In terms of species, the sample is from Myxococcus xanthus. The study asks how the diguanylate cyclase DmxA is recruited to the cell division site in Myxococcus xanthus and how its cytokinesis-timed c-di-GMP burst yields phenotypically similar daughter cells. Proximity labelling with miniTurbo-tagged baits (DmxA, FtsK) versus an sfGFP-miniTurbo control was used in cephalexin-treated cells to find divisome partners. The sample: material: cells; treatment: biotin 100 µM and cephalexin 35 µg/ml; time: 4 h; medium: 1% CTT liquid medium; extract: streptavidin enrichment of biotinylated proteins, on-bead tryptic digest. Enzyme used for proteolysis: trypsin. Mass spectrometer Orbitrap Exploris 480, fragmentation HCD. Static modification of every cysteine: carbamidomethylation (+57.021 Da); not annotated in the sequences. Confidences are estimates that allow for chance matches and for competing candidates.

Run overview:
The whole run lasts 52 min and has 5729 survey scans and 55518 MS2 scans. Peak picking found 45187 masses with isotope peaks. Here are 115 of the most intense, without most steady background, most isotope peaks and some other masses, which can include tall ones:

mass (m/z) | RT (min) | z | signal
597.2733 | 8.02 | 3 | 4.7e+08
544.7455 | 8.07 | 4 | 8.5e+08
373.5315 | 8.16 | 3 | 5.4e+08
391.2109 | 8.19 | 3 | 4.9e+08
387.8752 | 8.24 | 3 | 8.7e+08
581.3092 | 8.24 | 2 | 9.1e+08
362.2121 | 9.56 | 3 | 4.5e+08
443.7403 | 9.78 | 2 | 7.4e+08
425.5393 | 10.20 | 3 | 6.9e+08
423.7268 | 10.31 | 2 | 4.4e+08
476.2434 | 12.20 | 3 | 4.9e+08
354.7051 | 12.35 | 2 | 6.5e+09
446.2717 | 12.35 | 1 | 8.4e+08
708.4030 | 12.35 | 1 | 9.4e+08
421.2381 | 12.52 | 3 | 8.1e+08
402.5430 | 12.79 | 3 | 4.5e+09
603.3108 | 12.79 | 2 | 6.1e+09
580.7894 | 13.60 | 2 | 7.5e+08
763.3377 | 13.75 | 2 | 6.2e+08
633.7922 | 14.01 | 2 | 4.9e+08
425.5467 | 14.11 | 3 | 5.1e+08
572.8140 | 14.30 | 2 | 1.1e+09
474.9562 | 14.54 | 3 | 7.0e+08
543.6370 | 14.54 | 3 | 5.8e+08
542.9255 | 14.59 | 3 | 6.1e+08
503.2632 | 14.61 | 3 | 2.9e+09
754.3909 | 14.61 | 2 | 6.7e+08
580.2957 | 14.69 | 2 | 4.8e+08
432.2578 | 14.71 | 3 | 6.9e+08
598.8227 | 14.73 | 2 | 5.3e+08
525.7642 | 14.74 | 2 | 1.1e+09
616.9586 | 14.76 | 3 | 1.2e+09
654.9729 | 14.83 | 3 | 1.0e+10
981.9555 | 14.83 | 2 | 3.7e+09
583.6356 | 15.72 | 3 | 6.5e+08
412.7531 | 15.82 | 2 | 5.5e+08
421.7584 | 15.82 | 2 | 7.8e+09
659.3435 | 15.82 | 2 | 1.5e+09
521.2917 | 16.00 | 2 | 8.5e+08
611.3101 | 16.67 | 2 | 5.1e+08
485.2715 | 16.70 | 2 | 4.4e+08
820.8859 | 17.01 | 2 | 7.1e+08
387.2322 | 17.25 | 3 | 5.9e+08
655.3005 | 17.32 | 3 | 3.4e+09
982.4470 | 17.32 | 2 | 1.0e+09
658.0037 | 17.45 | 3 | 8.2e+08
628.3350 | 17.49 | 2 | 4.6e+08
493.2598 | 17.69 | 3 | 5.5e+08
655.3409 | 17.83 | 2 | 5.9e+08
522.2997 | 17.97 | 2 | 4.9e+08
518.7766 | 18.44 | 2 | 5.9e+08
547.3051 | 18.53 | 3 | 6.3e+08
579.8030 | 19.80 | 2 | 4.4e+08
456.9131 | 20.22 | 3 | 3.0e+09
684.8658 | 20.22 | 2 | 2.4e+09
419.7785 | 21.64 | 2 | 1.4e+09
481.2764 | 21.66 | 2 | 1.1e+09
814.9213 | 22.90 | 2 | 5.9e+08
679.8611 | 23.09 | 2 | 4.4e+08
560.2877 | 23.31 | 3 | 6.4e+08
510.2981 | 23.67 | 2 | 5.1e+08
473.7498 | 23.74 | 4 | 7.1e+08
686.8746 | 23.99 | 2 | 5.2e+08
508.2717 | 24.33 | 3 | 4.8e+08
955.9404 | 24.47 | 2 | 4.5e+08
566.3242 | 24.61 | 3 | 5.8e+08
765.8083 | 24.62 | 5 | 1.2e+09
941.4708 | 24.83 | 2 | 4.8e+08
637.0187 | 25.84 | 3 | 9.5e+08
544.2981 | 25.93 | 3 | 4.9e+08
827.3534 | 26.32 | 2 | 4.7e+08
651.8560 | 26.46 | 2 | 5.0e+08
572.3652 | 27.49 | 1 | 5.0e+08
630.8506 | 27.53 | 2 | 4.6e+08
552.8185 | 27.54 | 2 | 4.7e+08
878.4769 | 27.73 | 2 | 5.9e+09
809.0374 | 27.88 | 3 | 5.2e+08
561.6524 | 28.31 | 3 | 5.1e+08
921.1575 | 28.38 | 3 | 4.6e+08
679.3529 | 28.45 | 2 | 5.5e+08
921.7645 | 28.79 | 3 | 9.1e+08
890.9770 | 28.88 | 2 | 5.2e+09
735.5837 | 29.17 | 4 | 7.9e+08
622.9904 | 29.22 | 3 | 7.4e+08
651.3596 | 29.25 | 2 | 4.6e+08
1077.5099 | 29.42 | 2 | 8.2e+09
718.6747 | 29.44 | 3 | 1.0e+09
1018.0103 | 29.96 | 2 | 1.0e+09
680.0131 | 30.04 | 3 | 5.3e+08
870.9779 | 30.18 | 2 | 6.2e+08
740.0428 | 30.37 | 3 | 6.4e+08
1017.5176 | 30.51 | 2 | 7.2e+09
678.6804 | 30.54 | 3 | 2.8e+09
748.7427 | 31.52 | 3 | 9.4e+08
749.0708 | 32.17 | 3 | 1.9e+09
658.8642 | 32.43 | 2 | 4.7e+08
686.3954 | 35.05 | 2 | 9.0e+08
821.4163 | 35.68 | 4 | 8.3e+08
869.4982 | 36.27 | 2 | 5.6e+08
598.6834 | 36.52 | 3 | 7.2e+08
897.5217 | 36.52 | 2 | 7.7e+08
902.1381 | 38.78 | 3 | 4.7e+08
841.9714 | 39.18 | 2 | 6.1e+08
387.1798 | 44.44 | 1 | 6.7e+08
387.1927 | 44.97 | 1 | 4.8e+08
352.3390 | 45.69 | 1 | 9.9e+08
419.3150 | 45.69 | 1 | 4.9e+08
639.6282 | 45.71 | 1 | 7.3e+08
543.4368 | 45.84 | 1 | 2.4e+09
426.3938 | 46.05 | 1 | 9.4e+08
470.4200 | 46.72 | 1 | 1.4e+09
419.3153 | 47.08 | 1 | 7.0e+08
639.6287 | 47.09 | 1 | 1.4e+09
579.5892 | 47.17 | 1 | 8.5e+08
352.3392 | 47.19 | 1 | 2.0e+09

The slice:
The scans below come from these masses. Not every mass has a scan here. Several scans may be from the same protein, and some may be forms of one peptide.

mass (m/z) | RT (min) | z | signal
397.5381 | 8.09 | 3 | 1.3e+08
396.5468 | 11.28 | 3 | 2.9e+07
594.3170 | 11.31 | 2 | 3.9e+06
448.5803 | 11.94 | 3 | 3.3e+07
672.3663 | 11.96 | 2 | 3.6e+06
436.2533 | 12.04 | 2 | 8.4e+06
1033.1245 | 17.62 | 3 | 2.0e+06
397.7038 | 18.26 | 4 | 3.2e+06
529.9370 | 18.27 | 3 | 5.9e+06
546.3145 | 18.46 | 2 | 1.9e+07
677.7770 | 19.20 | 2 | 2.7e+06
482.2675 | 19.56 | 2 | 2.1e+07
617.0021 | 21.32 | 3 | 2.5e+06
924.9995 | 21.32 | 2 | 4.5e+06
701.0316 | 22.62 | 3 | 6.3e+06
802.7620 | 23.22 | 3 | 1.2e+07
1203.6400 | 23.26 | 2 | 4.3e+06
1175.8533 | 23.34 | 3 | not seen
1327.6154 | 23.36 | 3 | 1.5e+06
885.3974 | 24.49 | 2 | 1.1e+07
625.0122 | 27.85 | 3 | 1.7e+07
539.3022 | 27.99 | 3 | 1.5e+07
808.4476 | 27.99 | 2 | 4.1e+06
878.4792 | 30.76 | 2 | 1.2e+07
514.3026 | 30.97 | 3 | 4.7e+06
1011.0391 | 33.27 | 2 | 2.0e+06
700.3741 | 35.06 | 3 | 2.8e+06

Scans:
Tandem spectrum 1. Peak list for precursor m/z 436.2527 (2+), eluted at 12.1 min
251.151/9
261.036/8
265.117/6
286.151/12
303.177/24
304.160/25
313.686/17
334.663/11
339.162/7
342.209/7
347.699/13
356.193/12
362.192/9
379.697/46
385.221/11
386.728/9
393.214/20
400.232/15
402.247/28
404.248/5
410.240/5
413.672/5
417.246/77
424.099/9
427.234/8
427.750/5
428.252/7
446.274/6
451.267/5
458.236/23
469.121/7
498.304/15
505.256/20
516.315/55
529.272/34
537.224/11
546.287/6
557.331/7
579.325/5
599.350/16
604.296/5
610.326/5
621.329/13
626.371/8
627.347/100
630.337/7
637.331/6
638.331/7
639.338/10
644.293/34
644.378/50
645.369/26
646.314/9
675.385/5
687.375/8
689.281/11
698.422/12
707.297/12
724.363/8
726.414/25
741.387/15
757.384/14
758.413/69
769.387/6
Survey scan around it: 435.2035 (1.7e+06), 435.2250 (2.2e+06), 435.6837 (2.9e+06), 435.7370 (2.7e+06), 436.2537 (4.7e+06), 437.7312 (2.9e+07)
First choice: LNQVLER [firm, 99%]
Source protein: Uncharacterized protein (BHS09_11690, A0A4Y6DDE8)
Annotated peaks:
627.347	y5-NH3
417.246	y3
758.413	y6
516.315	y4
644.378	y5
304.160	y2
313.686	y5-H2O(2+)
498.304	y4-H2O
741.387	y6-NH3
286.151	y2-H2O
356.193	b3
626.371	y5-H2O
339.162	b3-NH3

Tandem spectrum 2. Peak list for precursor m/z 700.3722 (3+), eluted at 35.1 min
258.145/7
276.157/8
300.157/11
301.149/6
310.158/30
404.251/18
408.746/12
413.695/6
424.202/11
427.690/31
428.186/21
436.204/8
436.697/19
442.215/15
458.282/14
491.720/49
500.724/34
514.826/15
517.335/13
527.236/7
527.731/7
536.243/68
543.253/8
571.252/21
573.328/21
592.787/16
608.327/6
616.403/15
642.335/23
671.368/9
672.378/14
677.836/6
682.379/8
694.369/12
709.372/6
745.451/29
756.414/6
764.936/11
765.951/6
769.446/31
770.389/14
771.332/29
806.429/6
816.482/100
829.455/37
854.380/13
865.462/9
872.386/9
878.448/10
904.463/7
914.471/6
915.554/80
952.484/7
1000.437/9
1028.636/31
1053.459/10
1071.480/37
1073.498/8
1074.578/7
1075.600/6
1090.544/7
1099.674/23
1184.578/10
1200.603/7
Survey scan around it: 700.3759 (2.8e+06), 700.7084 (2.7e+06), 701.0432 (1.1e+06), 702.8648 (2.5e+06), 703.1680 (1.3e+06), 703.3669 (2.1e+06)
First choice: unassigned

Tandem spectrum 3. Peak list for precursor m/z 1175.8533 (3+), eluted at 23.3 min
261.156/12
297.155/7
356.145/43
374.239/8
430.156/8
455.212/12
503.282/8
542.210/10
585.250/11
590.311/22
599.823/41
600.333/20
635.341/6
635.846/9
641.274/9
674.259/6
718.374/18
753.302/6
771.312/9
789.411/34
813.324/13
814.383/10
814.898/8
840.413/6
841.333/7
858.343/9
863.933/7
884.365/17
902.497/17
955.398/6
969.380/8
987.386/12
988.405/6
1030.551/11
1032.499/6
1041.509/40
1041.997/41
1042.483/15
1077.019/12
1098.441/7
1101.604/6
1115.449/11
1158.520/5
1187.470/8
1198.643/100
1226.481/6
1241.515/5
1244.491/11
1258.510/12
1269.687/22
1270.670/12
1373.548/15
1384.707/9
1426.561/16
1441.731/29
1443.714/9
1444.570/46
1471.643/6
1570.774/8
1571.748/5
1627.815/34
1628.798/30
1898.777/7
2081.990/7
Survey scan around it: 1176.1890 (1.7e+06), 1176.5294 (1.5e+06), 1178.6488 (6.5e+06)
First choice: DAPEETQSEGAEEAPEEVGEGDAPAQLAQSELNK [firm, 99%]
Source protein: RNA polymerase sigma factor RpoD (rpoD, P17531)
Annotated peaks:
1198.643	y11
1444.570	b14
356.145	internal-PEE
599.823	y11(2+)
1041.509	y20(2+)
789.411	y7
1627.815	y16
1441.731	y14
1269.687	y12
590.311	y5
718.374	y6
902.497	y8
1426.561	b14-H2O
1373.548	b13
455.212	internal-PEEV
1077.019	y21(2+)
987.386	b9
261.156	y2
585.250	internal-PEETQ
1115.449	b11
1030.551	y9
1244.491	b12
542.210	b5
641.274	internal-PEEVGE
1384.707	y13
771.312	b7
858.343	b8
969.380	b9-H2O
503.282	y4
1570.774	y15
374.239	y3
2081.990	y20
297.155	internal-PAQ
1898.777	b18
863.933	y17(2+)
841.333	b8-NH3
753.302	b7-H2O
1032.499	y20-H2O(2+)
1226.481	b12-H2O
635.341	y12(2+)
1101.604	y10

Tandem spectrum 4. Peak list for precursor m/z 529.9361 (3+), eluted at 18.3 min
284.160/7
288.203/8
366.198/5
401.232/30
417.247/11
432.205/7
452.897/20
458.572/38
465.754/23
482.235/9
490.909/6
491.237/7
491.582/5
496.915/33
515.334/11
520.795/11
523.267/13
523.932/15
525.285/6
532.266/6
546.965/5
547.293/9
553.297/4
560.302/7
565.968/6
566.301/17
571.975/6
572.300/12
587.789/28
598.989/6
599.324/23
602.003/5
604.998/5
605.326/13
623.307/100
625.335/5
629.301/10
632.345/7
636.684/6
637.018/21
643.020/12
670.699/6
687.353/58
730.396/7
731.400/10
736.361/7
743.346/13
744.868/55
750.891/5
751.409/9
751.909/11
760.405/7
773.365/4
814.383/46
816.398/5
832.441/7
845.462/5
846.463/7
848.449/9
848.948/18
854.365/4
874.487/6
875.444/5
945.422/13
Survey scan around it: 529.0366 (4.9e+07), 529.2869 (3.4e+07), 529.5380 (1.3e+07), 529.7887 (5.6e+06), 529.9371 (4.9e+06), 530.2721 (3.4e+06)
First choice: VDKAEDELRDLER [firm, 99%]
Source protein: RNA polymerase sigma factor RpoD (rpoD, P17531)
Annotated peaks:
623.307	y10(2+)
687.353	y11(2+)
744.868	y12(2+)
458.572	y11(3+)
496.915	y12(3+)
401.232	y6(2+)
587.789	y9(2+)
465.754	y7(2+)
523.932	prec-H2O(3+)
523.267	y8(2+)
417.247	y3
736.361	y12-NH3(2+)
Probably mixed in: IMANFGYSR (2+, m/z 529.76): y4 482.235, y5 629.301, y6 743.346, y7 814.383, y8 945.422

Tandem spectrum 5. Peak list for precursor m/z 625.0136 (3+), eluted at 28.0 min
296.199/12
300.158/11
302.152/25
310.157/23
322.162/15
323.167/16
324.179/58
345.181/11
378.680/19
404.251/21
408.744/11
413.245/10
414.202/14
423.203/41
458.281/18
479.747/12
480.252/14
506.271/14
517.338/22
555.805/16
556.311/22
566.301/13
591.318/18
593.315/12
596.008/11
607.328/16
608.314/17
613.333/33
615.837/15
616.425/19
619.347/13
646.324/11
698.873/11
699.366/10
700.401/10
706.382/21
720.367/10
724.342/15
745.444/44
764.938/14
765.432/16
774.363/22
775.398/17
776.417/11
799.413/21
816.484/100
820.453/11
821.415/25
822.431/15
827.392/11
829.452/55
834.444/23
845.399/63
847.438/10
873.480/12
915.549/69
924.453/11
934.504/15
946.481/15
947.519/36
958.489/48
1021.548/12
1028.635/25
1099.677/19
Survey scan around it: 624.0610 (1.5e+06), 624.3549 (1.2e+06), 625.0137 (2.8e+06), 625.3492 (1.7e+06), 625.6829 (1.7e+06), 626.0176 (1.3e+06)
First choice: SKEEATQALVAEVLKEK [firm, 99%]
Source protein: Uncharacterized protein (BHS09_11690, A0A4Y6DDE8)
Annotated peaks:
816.484	y7
915.549	y8
845.399	b8
829.452	y15(2+)
958.489	b9
745.444	y6
423.203	b8(2+)
1028.635	y9
517.338	y4
774.363	b7
404.251	y3
378.680	b7-H2O(2+)
1099.677	y10
458.281	y8(2+)
764.938	y14(2+)
480.252	b9(2+) M+1
414.202	b8-H2O(2+)
619.347	prec-NH3(3+)
479.747	b9(2+)
408.744	y7(2+)
820.453	y15-H2O(2+)
300.158	internal-VAE
596.008	y16(3+)
827.392	b8-H2O
345.181	b3
700.401	y13(2+)

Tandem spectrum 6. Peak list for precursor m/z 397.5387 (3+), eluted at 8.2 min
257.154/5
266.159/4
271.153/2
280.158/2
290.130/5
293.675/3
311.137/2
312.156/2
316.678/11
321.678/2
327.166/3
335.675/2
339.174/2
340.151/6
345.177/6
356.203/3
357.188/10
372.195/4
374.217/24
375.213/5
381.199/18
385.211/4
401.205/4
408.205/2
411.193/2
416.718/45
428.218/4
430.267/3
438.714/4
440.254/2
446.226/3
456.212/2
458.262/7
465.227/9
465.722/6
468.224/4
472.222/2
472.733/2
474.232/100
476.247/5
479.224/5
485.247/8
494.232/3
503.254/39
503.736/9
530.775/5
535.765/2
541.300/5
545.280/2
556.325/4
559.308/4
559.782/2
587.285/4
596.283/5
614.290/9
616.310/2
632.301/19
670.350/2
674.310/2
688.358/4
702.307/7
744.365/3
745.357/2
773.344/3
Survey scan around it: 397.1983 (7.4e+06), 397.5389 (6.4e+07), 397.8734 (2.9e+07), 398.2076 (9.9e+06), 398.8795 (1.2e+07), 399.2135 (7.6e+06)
First choice: TKDLTEEQAR [firm, 99%]
Source protein: Small ribosomal subunit protein uS13 (rpsM, Q1D751)
Annotated peaks:
503.254	y4
374.217	y3
632.301	y5
357.188	y3-NH3
614.290	y5-H2O
485.247	y4-H2O
458.262	b4
345.177	b3
541.300	b5-H2O
688.358	b6
559.308	b5
327.166	b3-H2O
430.267	a4
356.203	y3-H2O
280.158	b5(2+)
335.675	b6-H2O(2+)
440.254	b4-H2O
545.280	y9(2+)
271.153	b5-H2O(2+)
472.222	y8-H2O(2+)

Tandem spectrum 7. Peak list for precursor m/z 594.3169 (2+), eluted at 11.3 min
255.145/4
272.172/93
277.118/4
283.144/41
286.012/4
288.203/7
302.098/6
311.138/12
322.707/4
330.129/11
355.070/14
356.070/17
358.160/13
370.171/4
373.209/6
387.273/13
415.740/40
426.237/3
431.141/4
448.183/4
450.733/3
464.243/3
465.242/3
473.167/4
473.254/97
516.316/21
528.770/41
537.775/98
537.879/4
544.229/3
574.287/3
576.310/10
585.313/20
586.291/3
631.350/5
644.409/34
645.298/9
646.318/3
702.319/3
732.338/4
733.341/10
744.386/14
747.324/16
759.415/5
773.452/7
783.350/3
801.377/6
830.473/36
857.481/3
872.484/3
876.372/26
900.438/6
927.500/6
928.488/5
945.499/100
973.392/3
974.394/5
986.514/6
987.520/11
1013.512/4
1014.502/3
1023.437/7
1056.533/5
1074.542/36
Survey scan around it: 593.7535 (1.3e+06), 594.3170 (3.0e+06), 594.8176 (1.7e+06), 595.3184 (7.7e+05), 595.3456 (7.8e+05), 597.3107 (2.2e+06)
First choice: IEDGEKEVLR [firm, 99%]
Source protein: RNA polymerase sigma factor RpoD (rpoD, P17531)
Annotated peaks:
945.499	y8
537.775	y9(2+)
473.254	y8(2+)
528.770	y9-H2O(2+)
415.740	y7(2+)
1074.542	y9
830.473	y7
644.409	y5
516.316	y4
585.313	prec-H2O(2+)
387.273	y3
358.160	b3
773.452	y6
288.203	y2
302.098	internal-EDG
900.438	b8
1056.533	y9-H2O
322.707	y5(2+)
1013.512	b9
431.141	internal-EDGE
544.229	b5
464.243	y8-H2O(2+)
783.350	b7-H2O

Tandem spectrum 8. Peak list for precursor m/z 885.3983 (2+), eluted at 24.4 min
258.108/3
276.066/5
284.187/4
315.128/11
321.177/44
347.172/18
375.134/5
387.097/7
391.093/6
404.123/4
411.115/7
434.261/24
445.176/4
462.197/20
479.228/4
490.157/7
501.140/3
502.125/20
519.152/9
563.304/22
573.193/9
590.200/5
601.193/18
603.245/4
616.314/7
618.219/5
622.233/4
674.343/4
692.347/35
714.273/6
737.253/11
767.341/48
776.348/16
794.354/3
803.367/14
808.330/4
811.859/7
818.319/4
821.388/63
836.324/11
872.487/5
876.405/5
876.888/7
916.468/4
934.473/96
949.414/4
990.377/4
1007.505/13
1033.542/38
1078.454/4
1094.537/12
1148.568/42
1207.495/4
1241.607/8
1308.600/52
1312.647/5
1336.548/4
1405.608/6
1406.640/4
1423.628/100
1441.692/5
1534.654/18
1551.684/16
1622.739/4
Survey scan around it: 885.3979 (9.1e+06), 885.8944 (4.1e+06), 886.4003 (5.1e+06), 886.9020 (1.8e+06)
First choice: FAQDCDVLEEELSSK [firm, 99%]
Source protein: RNA polymerase sigma factor RpoD (rpoD, P17531)
Annotated peaks:
1423.628	y12
934.473	y8
821.388	y7
1308.600	y11
767.341	y13-H2O(2+)
321.177	y3
1148.568	y10
1033.542	y9
692.347	y6
434.261	y4
563.304	y5
462.197	b4
347.172	b3
1534.654	y13-NH3
776.348	y13(2+)
1551.684	y13
737.253	b6
836.324	b7
315.128	internal-AQD
519.152	internal-QDCD
490.157	internal-DCDV
876.888	prec-NH3(2+)
811.859	y14(2+)
1405.608	y12-H2O
391.093	internal-DCD
375.134	internal-CDV
276.066	internal-DC
818.319	b7-H2O
404.123	internal-QDC
1336.548	b11
622.233	b5
808.330	a7
916.468	y8-H2O
1207.495	b10
445.176	b4-NH3
1078.454	b9
949.414	b8

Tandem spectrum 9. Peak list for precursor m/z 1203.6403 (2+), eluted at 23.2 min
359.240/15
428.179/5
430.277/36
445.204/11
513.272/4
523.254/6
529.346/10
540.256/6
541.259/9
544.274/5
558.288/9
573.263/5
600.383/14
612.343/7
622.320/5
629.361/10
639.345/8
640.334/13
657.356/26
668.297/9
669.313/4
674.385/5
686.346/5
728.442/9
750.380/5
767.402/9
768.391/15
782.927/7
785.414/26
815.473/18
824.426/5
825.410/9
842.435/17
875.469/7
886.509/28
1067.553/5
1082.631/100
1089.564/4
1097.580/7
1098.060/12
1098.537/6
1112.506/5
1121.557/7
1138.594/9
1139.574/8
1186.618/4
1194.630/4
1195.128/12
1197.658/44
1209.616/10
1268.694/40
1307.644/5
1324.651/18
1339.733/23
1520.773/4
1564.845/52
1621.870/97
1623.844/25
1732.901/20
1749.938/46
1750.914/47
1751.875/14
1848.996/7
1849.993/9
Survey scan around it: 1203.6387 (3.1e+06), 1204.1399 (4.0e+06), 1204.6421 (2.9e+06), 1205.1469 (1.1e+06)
First choice: LVGSSNVQGPQAADPVASQAVAIAR [firm, 99%]
Source protein: Uncharacterized protein (BHS09_11690, A0A4Y6DDE8)
Annotated peaks:
1082.631	y11
1621.870	y17
1564.845	y16
1749.938	y18
1197.658	y12
1268.694	y13
430.277	y4
886.509	y9
785.414	b8
657.356	b7
1339.733	y14
1732.901	y18-NH3
1324.651	b14
815.473	y8
842.435	b9
768.391	b8-NH3
359.240	y3
600.383	y6
640.334	b7-NH3
1195.128	prec-NH3(2+)
1209.616	b13
529.346	y5
629.361	a7
1849.993	y19 M+1
1138.594	b12
728.442	y7
825.410	b9-NH3
767.402	b8-H2O
558.288	b6
541.259	b6-NH3
639.345	b7-H2O
1848.996	y19
782.927	y16(2+)
875.469	y18(2+)
1121.557	b12-NH3
824.426	b9-H2O
1067.553	b11
1520.773	b16
1194.630	prec-H2O(2+)

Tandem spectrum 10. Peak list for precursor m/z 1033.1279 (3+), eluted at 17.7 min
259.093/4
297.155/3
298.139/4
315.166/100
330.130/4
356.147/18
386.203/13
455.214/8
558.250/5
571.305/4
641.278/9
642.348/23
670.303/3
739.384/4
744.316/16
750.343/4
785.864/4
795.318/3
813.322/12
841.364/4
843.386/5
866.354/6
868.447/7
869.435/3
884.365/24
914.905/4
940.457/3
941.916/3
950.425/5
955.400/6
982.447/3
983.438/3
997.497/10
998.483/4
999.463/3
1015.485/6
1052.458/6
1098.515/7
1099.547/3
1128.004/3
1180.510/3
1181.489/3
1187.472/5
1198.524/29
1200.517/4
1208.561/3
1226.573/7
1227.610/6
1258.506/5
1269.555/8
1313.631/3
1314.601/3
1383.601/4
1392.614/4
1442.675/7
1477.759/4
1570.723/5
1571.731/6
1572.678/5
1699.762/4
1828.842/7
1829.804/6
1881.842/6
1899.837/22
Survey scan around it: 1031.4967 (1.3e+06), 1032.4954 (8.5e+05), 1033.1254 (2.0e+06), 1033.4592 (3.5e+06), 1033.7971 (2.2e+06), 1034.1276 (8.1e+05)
First choice: DVIKDAPEETQSEGAEEAPEEVGEGDAPAQ [firm, 99%]
Source protein: RNA polymerase sigma factor RpoD (rpoD, P17531)
Annotated peaks:
315.166	y3
1198.524	y12
642.348	b6
1899.837	b18
356.147	internal-PEE
744.316	y8
386.203	y4
997.497	b9
641.278	internal-PEEVGE
455.214	internal-PEEV
1269.555	y13
1226.573	b11
868.447	b8
1442.675	b13
1828.842	b17
1098.515	b10
955.400	y10-NH3
1571.731	b15 M+1
1881.842	b18-H2O
950.425	b18(2+)
843.386	y9
1570.723	b15
558.250	y6
739.384	b7
785.864	b15(2+)
1699.762	b16
330.130	internal-AEE
571.305	b5
914.905	b17(2+)
259.093	internal-EE
298.139	y3-NH3
750.343	b14(2+)
1383.601	b27-NH3(2+)
1181.489	y12-NH3
1313.631	b12
1180.510	y12-H2O
297.155	y3-H2O
1128.004	b21(2+)
941.916	b18-NH3(2+)
1208.561	b11-H2O

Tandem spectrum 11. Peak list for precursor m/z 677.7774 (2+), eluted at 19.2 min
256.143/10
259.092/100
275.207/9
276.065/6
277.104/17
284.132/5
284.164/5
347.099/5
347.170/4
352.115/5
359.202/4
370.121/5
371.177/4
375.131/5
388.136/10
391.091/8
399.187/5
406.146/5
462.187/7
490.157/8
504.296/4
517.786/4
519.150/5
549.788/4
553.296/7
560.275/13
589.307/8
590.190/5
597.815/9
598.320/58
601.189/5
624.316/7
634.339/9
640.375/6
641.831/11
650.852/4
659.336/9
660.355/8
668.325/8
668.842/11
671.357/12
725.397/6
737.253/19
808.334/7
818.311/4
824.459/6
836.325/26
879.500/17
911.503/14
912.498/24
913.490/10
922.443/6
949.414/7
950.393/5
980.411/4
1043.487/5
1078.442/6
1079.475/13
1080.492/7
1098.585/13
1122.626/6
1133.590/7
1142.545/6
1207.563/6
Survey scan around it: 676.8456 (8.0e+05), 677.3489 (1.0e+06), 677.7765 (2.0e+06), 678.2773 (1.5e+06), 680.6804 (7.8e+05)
Against scan 8, the neutral mass is about 415.24 Da lighter. Shared peaks include that scan's b3, b6, b7, b8 and b9. Shifted by that mass: scan 8's y6 to 277.104 (y2 here), y7 to 406.146 (y3 here).
First choice: FAQDCDVLEEE [firm, 99%]
Source protein: RNA polymerase sigma factor RpoD (rpoD, P17531)
Annotated peaks:
259.092	y2-H2O
836.325	b7
737.253	b6
277.104	y2
388.136	y3-H2O
490.157	internal-DCDV
391.091	internal-DCD
949.414	b8
808.334	a7
1078.442	b9
375.131	internal-CDV
519.150	internal-QDCD
406.146	y3
347.170	b3
818.311	b7-H2O

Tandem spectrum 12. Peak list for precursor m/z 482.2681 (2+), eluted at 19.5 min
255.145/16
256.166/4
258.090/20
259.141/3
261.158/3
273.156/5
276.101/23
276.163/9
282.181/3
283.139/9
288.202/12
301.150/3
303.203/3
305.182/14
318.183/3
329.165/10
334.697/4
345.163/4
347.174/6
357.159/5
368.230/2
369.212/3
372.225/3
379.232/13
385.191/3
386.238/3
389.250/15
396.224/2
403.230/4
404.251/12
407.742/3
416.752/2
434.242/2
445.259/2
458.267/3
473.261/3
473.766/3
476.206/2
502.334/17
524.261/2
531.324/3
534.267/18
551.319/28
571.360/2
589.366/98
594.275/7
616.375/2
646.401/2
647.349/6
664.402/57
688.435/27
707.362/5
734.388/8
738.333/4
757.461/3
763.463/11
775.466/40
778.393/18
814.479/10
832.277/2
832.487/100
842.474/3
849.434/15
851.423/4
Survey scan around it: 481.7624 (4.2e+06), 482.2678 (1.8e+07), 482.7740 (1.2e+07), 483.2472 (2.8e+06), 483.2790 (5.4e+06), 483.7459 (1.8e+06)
First choice: MGSVSLLTR [firm, 99%]
Source protein: RNA polymerase sigma factor RpoD (rpoD, P17531)
Annotated peaks:
832.487	y8
589.366	y5
775.466	y7
688.435	y6
276.101	b3
258.090	b3-H2O
502.334	y4
389.250	y3
379.232	y7-H2O(2+)
814.479	y8-H2O
276.163	y2
357.159	b4-H2O
407.742	y8-H2O(2+)
372.225	y3-NH3
259.141	y2-NH3
757.461	y7-H2O
473.261	prec-H2O(2+)
416.752	y8(2+)
571.360	y5-H2O
Probably mixed in: GGSVLFVGTK (2+, m/z 482.78): b4 301.150, y3 305.182, y4 404.251, y5 551.319, y6 664.402

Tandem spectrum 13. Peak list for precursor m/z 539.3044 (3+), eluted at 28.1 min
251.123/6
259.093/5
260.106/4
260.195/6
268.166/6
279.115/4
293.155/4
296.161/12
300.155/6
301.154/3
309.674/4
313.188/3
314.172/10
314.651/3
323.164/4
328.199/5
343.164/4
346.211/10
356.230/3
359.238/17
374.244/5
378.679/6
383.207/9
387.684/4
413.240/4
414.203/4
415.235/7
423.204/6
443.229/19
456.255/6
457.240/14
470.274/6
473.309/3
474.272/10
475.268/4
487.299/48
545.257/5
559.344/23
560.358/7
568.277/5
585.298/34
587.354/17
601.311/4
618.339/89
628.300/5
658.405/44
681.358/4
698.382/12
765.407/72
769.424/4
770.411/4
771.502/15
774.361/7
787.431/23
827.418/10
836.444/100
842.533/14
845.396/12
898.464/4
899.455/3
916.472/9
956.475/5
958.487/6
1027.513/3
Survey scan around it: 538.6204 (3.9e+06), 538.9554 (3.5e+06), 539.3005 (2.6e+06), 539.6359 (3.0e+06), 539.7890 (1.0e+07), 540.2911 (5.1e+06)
Compared with scan 5, the neutral mass is about 257.13 Da lighter. Shared peaks include that scan's b7, b8, b8(2+) and b9. Moved by the same mass: that scan's y7 to 559.344 (y5 here), y9 to 771.502 (y7 here), y10 to 842.533 (y8 here).
First choice: SKEEATQALVAEVLK [good, 90%]
Source protein: Uncharacterized protein (BHS09_11690, A0A4Y6DDE8)
Annotated peaks:
658.405	y6
559.344	y5
771.502	y7
842.533	y8
845.396	b8
774.361	b7
378.679	b7-H2O(2+)
958.487	b9
260.195	y2
423.204	b8(2+)
628.300	b6-H2O
545.257	b5
414.203	b8-H2O(2+)
387.684	b7(2+)
314.651	b6-H2O(2+)
Probably mixed in: NKLNDLEEALQQAK (3+, m/z 538.62): y3 346.211, b3 356.230, b4 470.274, b5 585.298, y5 587.354, b6 698.382, y7 787.431, b7 827.418, y8 916.472

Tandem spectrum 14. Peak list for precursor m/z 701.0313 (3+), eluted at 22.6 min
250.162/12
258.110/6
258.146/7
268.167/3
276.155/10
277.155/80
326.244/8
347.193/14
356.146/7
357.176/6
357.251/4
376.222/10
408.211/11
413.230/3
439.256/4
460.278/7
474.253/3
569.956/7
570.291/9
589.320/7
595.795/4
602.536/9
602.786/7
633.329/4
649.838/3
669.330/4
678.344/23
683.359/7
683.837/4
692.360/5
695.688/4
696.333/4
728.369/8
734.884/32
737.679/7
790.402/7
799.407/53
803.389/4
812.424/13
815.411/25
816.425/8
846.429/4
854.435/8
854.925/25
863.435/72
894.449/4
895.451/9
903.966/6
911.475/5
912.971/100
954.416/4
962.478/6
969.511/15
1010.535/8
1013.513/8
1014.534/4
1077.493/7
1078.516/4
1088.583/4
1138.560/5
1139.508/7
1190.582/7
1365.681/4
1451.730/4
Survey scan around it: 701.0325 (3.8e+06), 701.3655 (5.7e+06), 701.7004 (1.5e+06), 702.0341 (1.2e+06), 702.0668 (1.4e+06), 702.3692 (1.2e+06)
First choice: YLVQEIGREPTPEEIAEK [firm, 99%]
Source protein: RNA polymerase sigma factor RpoD (rpoD, P17531)
Annotated peaks:
912.971	y16(2+)
277.155	b2
863.435	y15(2+)
799.407	y14(2+)
734.884	y13(2+)
854.925	y15-NH3(2+)
815.411	y7
678.344	y12(2+)
969.511	y17(2+)
347.193	y3
408.211	y7(2+)
276.155	y2
376.222	b3
854.435	y15-H2O(2+)
1013.513	y9
460.278	y4
258.146	y2-H2O
683.359	b12-H2O(2+)
589.320	y5
790.402	y14-H2O(2+)
356.146	internal-PEE
357.176	internal-VQE
258.110	internal-QE
903.966	y16-H2O(2+)
692.360	b12(2+)
1088.583	b9
633.329	b5
1451.730	y13-NH3
669.330	y12-H2O(2+)
649.838	y11(2+)

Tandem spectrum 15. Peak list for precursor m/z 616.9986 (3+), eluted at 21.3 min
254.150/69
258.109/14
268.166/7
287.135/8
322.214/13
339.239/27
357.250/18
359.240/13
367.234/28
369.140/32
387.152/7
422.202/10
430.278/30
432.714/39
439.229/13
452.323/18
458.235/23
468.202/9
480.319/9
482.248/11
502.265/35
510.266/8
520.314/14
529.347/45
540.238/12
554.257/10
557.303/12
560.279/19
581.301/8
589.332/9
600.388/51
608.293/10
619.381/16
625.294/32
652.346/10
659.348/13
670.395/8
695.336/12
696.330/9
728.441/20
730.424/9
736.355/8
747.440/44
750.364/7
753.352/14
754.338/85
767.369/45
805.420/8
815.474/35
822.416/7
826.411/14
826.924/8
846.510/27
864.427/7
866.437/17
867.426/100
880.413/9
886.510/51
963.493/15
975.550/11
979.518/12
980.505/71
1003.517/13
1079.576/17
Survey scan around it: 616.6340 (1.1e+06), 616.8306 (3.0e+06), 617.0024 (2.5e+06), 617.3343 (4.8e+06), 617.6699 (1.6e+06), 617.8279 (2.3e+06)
Against scan 9, this peptide measures about 557.29 Da lighter. Recurring here: scan 9's y3, y4, y5, y6, y7, y8 and y9. Shifted by that mass: scan 9's b11 to 510.266 (b5 here), b12 to 581.301 (b6 here), b14 to 767.369 (b8 here), b16 to 963.493 (b10 here).
First choice: VQGPQAADPVASQAVAIAR [firm, 99%]
Source protein: Uncharacterized protein (BHS09_11690, A0A4Y6DDE8)
Annotated peaks:
600.388	y6
886.510	y9
767.369	b8
529.347	y5
815.474	y8
430.278	y4
728.441	y7
963.493	b10
258.109	internal-AAD
359.240	y3
652.346	b7
510.266	b5
287.135	internal-ASQ
581.301	b6
864.427	b9
268.166	internal-PVA

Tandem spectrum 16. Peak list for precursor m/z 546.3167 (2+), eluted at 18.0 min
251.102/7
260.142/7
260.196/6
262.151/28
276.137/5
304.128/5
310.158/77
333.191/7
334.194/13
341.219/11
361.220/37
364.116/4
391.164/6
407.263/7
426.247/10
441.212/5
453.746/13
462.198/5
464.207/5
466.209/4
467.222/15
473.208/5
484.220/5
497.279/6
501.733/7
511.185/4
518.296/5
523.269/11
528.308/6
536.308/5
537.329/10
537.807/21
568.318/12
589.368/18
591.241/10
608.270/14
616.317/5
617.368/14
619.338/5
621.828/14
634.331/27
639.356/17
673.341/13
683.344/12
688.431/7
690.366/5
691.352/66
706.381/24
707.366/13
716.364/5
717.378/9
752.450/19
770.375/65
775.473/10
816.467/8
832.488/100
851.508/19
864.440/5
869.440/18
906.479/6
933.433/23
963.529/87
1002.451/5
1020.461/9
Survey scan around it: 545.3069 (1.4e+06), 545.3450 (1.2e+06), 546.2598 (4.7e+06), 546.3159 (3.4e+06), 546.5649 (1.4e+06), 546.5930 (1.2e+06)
Relative to scan 12, the neutral mass is about 128.10 Da heavier. The peaks in common include scan 12's y5, y6, y7 and y8.
First choice: KMGSVSLLTR [firm, 99%]
Source protein: RNA polymerase sigma factor RpoD (rpoD, P17531)
Annotated peaks:
832.488	y8
963.529	y9
537.807	prec-NH3(2+)
589.368	y5
775.473	y7
816.467	b8
688.431	y6
260.142	b2
Probably mixed in: ASYSM(ox)EFLK (2+, m/z 546.26): y2 260.196, y3 407.263, y4 536.308, y5 683.344, y6 770.375, y7 933.433

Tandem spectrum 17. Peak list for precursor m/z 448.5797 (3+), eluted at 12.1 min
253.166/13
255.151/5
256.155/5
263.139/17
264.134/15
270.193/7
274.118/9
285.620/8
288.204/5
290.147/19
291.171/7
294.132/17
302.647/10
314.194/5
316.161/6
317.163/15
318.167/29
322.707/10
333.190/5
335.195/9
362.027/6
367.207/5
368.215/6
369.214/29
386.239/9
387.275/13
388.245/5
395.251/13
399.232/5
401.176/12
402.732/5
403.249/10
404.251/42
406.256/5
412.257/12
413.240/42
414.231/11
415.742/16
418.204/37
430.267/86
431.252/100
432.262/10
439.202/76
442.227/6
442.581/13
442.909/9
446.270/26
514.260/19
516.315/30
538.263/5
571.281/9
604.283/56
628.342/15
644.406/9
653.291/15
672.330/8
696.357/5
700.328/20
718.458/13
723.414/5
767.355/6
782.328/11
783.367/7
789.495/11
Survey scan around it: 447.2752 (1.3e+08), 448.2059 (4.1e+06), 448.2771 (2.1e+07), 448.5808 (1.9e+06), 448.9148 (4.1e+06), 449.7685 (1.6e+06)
Compared with scan 7, this peptide measures about 156.10 Da heavier. Recurring here: scan 7's y2, y3, y4, y5, y5(2+) and y7(2+). Moved by the same mass: scan 7's b3 to 514.260 (b4 here), b5 to 700.328 (b6 here).
First choice: RIEDGEKEVLR [firm, 99%]
Source protein: RNA polymerase sigma factor RpoD (rpoD, P17531)
Annotated peaks:
516.315	y4
700.328	b6
514.260	b4
415.742	y7(2+)
442.581	prec-H2O(3+)
387.275	y3
253.166	b2-NH3
322.707	y5(2+)
644.406	y5
442.909	prec-NH3(3+)
571.281	b5
672.330	a6
270.193	b2
288.204	y2
399.232	b3
314.194	y5-NH3(2+)

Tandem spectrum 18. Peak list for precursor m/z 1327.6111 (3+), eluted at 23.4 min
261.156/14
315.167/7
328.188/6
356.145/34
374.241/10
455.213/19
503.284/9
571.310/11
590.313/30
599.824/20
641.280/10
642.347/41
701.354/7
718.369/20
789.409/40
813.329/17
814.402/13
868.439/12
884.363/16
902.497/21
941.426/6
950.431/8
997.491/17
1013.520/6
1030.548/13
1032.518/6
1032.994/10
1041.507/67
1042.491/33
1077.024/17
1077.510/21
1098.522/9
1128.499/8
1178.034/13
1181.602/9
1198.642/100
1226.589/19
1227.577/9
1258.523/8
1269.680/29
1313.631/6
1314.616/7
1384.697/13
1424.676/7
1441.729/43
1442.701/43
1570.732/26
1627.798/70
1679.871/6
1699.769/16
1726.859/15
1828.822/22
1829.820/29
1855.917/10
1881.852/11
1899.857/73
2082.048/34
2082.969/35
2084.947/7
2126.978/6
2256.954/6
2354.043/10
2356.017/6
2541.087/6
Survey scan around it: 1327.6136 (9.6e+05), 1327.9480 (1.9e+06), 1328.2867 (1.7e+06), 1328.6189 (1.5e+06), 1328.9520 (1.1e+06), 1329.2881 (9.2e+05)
Against scan 3, the neutral mass is about 455.27 Da heavier. Shared peaks include that scan's y11, y11(2+), y12, y13, y14, y16, y20(2+) and y21(2+). Moved by the same mass: that scan's b5 to 997.491 (b9 here), b7 to 1226.589 (b11 here), b8 to 1313.631 (b12 here), b11 to 1570.732 (b15 here), b12 to 1699.769 (b16 here).
First choice: DVIKDAPEETQSEGAEEAPEEVGEGDAPAQLAQSELNK [firm, 99%]
Source protein: RNA polymerase sigma factor RpoD (rpoD, P17531)
Annotated peaks:
1198.642	y11
1899.857	b18
1627.798	y16
1041.507	y20(2+)
1441.729	y14
642.347	b6
789.409	y7
356.145	internal-PEE
590.313	y5
1269.680	y12
1829.820	b17 M+1
1570.732	b15
1828.822	b17
902.497	y8
599.824	y11(2+)
718.369	y6
1226.589	b11
455.213	internal-PEEV
1077.024	y21(2+)
997.491	b9
1699.769	b16
1726.859	y17
261.156	y2
1030.548	y9
1384.697	y13
814.402	y16(2+)
868.439	b8
571.310	b5
1881.852	b18-H2O
374.241	y3
641.280	internal-PEEVGE
1032.994	y20-NH3(2+)
1855.917	y18
2354.043	b22
1098.522	b10
1181.602	y11-NH3
503.284	y4
950.431	b18(2+)
701.354	y6-NH3
1424.676	b13-H2O
315.167	internal-KDA
1013.520	y9-NH3
328.188	b3
1313.631	b12
941.426	b18-H2O(2+)

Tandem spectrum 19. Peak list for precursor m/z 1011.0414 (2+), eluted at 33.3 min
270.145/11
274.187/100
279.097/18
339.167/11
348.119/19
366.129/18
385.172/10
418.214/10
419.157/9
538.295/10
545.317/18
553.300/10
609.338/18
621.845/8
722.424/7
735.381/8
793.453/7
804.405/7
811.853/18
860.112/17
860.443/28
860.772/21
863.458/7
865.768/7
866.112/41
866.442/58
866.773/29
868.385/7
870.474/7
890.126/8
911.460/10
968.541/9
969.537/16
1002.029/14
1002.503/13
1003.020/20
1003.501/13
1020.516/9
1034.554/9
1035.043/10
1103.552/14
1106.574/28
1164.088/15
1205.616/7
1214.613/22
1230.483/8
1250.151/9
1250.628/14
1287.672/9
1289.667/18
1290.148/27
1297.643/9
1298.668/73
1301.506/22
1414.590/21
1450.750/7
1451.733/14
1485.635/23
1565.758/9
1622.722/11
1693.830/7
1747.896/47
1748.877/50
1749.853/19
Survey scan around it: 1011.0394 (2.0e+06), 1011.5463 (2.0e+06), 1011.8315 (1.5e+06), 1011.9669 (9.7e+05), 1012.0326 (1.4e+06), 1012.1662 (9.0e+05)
First choice: (pyro)-QLNLTPEQLEVLDRDVR [good, 90%]
Source protein: RNA polymerase sigma factor RpoD (rpoD, P17531)
Annotated peaks:
274.187	y2
1747.896	b15
545.317	y4
1002.029	prec-H2O(2+)
1003.501	b9-NH3
339.167	b3
553.300	b5
621.845	y10(2+)
1450.750	y12-H2O

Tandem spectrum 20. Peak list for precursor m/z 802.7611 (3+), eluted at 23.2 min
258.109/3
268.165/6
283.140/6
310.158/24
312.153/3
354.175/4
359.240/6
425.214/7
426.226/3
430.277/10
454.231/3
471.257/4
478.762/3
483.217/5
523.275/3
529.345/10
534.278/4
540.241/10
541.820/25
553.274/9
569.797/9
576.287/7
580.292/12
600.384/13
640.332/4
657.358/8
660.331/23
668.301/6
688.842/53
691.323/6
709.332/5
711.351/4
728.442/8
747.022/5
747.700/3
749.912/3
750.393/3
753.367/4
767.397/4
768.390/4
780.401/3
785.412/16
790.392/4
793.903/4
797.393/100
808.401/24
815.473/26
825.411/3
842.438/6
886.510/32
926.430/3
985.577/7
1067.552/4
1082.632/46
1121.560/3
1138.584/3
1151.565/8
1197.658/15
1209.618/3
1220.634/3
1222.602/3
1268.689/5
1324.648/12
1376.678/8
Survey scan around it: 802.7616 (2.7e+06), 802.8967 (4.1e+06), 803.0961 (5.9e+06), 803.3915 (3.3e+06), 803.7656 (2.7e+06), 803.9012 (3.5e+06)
The same neutral mass as scan 9, in a different charge state and at about the same time. The peaks in common include scan 9's y5, y6, y7, y8, y9, y11, y12 and y13.
First choice: LVGSSNVQGPQAADPVASQAVAIAR [firm, 99%]
Source protein: Uncharacterized protein (BHS09_11690, A0A4Y6DDE8)
Annotated peaks:
1082.632	y11
886.510	y9
815.473	y8
541.820	y11(2+)
785.412	b8
1197.658	y12
600.384	y6
1324.648	b14
529.345	y5
430.277	y4
657.358	b7
728.442	y7
985.577	y10
842.438	b9
359.240	y3
268.165	internal-PVA
283.140	internal-QGP
483.217	internal-PQAAD
1268.689	y13
768.390	b8-NH3
1067.552	b11
640.332	b7-NH3
354.175	internal-GPQA
767.397	b8-H2O
258.109	internal-AAD
1209.618	b13
312.153	internal-DPV
825.411	b9-NH3
1138.584	b12
1121.560	b12-NH3

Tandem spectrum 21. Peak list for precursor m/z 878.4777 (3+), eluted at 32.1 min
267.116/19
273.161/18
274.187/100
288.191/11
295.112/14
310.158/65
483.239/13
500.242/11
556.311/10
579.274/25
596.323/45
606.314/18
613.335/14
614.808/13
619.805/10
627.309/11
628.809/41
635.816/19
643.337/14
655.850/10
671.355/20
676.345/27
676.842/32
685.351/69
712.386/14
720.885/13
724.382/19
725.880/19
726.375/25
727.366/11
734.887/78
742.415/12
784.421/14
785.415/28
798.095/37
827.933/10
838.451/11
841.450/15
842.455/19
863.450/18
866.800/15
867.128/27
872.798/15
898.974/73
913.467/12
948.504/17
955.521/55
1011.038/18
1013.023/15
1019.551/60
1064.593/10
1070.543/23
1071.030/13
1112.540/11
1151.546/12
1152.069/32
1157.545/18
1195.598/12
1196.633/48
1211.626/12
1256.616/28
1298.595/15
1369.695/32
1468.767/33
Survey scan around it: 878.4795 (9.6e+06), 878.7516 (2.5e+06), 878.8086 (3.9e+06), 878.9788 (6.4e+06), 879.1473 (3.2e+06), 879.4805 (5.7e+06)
First choice: LQK(bio)QLNLTPEQLEVLDRDVR [tentative, 40%]
Source protein: RNA polymerase sigma factor RpoD (rpoD, P17531), if the peptide is right
Annotated peaks:
274.187	y2
734.887	y12(2+)
898.974	y15(2+)
1019.551	y17(2+)
955.521	y16(2+)
1196.633	y18(2+)
596.323	b3
798.095	y18(3+)
1468.767	y12
785.415	y13(2+)
726.375	y12-NH3(2+)
724.382	b4
725.880	y12-H2O(2+)
1011.038	y17-NH3(2+)
273.161	y4(2+)
872.798	prec-NH3(3+)
613.335	y10-NH3(2+)
483.239	internal-QK(bio)
500.242	internal-LDRD
1064.593	b7

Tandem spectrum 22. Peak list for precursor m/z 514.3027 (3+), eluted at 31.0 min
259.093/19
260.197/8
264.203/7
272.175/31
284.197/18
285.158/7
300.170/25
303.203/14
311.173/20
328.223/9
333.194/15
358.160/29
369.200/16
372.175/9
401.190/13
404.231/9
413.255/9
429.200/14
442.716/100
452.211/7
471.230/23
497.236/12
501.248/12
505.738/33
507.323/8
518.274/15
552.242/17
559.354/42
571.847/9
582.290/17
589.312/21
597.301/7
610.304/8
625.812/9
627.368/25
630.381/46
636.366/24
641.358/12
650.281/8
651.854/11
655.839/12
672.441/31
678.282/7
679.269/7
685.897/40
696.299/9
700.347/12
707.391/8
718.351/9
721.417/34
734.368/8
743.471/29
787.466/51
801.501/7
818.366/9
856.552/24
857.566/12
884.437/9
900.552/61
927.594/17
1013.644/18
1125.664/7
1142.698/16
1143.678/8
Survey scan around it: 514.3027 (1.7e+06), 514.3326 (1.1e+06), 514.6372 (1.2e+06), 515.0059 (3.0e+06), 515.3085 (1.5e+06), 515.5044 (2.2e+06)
First choice: VAVEEILDIGNKLK [firm, 99%]
Source protein: RNA polymerase sigma factor RpoD (rpoD, P17531)
Annotated peaks:
900.552	y8
787.466	y7
559.354	y5
685.897	y12(2+)
721.417	y13(2+)
672.441	y6
358.160	internal-VEE
627.368	y11-H2O(2+)
636.366	y11(2+)
1013.644	y9
1142.698	y10
429.200	internal-AVEE
641.358	b6
372.175	internal-EEI
571.847	y10(2+)
260.197	y2
507.323	y9(2+)
1125.664	y10-NH3
285.158	internal-IGN

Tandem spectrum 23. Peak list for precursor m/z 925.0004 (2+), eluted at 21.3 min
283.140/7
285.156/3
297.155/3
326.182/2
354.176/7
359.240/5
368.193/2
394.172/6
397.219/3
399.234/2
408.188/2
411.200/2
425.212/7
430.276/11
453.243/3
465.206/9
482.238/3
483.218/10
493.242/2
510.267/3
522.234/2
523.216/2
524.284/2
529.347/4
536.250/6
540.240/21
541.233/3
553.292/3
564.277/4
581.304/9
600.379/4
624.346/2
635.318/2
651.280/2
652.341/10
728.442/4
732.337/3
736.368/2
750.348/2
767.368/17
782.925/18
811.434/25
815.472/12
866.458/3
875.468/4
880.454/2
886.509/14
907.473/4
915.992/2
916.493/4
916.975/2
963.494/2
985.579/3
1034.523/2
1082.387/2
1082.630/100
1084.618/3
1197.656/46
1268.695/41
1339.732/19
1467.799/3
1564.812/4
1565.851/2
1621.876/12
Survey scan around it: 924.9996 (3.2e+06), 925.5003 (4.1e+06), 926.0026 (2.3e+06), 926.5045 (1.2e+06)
The same neutral mass as scan 15, at another charge and at about the same time. Recurring here: scan 15's b10, y3, y4, y5, y6, y7, y8 and y9.
First choice: VQGPQAADPVASQAVAIAR [firm, 99%]
Source protein: Uncharacterized protein (BHS09_11690, A0A4Y6DDE8)
Annotated peaks:
1082.630	y11
1197.656	y12
1268.695	y13
811.434	y17(2+)
1339.732	y14
782.925	y16(2+)
767.368	b8
886.509	y9
1621.876	y17
815.472	y8
430.276	y4
652.341	b7
483.218	internal-PQAAD
581.304	b6
283.140	internal-QGP
354.176	internal-GPQA
359.240	y3
916.493	prec-NH3(2+)
529.347	y5
600.379	y6
564.277	b6-NH3
875.468	y18(2+)
728.442	y7
866.458	y18-H2O(2+)
985.579	y10
510.267	b5
1467.799	y15
285.156	b3
297.155	internal-PQA
493.242	b5-NH3
963.494	b10
750.348	b8-NH3
411.200	internal-QGPQ
915.992	prec-H2O(2+)
635.318	b7-NH3
368.193	internal-PQAA
624.346	a7
1034.523	b11

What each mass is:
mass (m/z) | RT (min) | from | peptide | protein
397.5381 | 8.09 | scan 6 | TKDLTEEQAR | rpsM
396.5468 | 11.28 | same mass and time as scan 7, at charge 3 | IEDGEKEVLR | rpoD
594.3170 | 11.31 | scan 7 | IEDGEKEVLR | rpoD
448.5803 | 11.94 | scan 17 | RIEDGEKEVLR | rpoD
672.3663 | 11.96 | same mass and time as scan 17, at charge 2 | RIEDGEKEVLR | rpoD
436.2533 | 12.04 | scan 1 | LNQVLER | Uncharacterized protein (A0A4Y6DDE8)
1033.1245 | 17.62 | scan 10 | DVIKDAPEETQSEGAEEAPEEVGEGDAPAQ | rpoD
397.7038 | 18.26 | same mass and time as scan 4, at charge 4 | VDKAEDELRDLER | rpoD
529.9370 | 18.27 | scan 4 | VDKAEDELRDLER | rpoD
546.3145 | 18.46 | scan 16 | KMGSVSLLTR | rpoD
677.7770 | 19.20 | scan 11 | FAQDCDVLEEE | rpoD
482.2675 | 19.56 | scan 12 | MGSVSLLTR | rpoD
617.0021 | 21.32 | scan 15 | VQGPQAADPVASQAVAIAR | Uncharacterized protein (A0A4Y6DDE8)
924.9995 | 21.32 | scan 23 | VQGPQAADPVASQAVAIAR | Uncharacterized protein (A0A4Y6DDE8)
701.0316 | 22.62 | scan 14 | YLVQEIGREPTPEEIAEK | rpoD
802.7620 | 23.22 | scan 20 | LVGSSNVQGPQAADPVASQAVAIAR | Uncharacterized protein (A0A4Y6DDE8)
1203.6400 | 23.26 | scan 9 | LVGSSNVQGPQAADPVASQAVAIAR | Uncharacterized protein (A0A4Y6DDE8)
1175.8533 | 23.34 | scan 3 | DAPEETQSEGAEEAPEEVGEGDAPAQLAQSELNK | rpoD
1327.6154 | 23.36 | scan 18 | DVIKDAPEETQSEGAEEAPEEVGEGDAPAQLAQSELNK | rpoD
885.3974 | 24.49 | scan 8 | FAQDCDVLEEELSSK | rpoD
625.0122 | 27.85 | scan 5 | SKEEATQALVAEVLKEK | Uncharacterized protein (A0A4Y6DDE8)
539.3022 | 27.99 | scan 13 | SKEEATQALVAEVLK | Uncharacterized protein (A0A4Y6DDE8)
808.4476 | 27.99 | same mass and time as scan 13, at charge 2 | SKEEATQALVAEVLK | Uncharacterized protein (A0A4Y6DDE8)
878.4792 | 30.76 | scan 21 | LQK(bio)QLNLTPEQLEVLDRDVR (only a guess) | rpoD, if the peptide is right
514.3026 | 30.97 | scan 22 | VAVEEILDIGNKLK | rpoD
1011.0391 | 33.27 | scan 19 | (pyro)-QLNLTPEQLEVLDRDVR | rpoD
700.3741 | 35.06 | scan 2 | no label | -

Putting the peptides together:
- Scans 1, 5, 9, 13, 15, 20 and 23: 5 peptides of Uncharacterized protein (BHS09_11690, A0A4Y6DDE8). These scans cover residues 48-72, 81-97 and 119-125 of its 131 residues.
- Scans 3, 4, 7, 8, 10, 11, 12, 14, 16, 17, 18, 19 and 22: 13 peptides of RNA polymerase sigma factor RpoD (rpoD, P17531). These scans cover residues 205-214, 223-233, 240-253, 261-298, 312-326, 376-388, 417-433 and 564-581 of its 708 residues. Scan 21 may belong here too.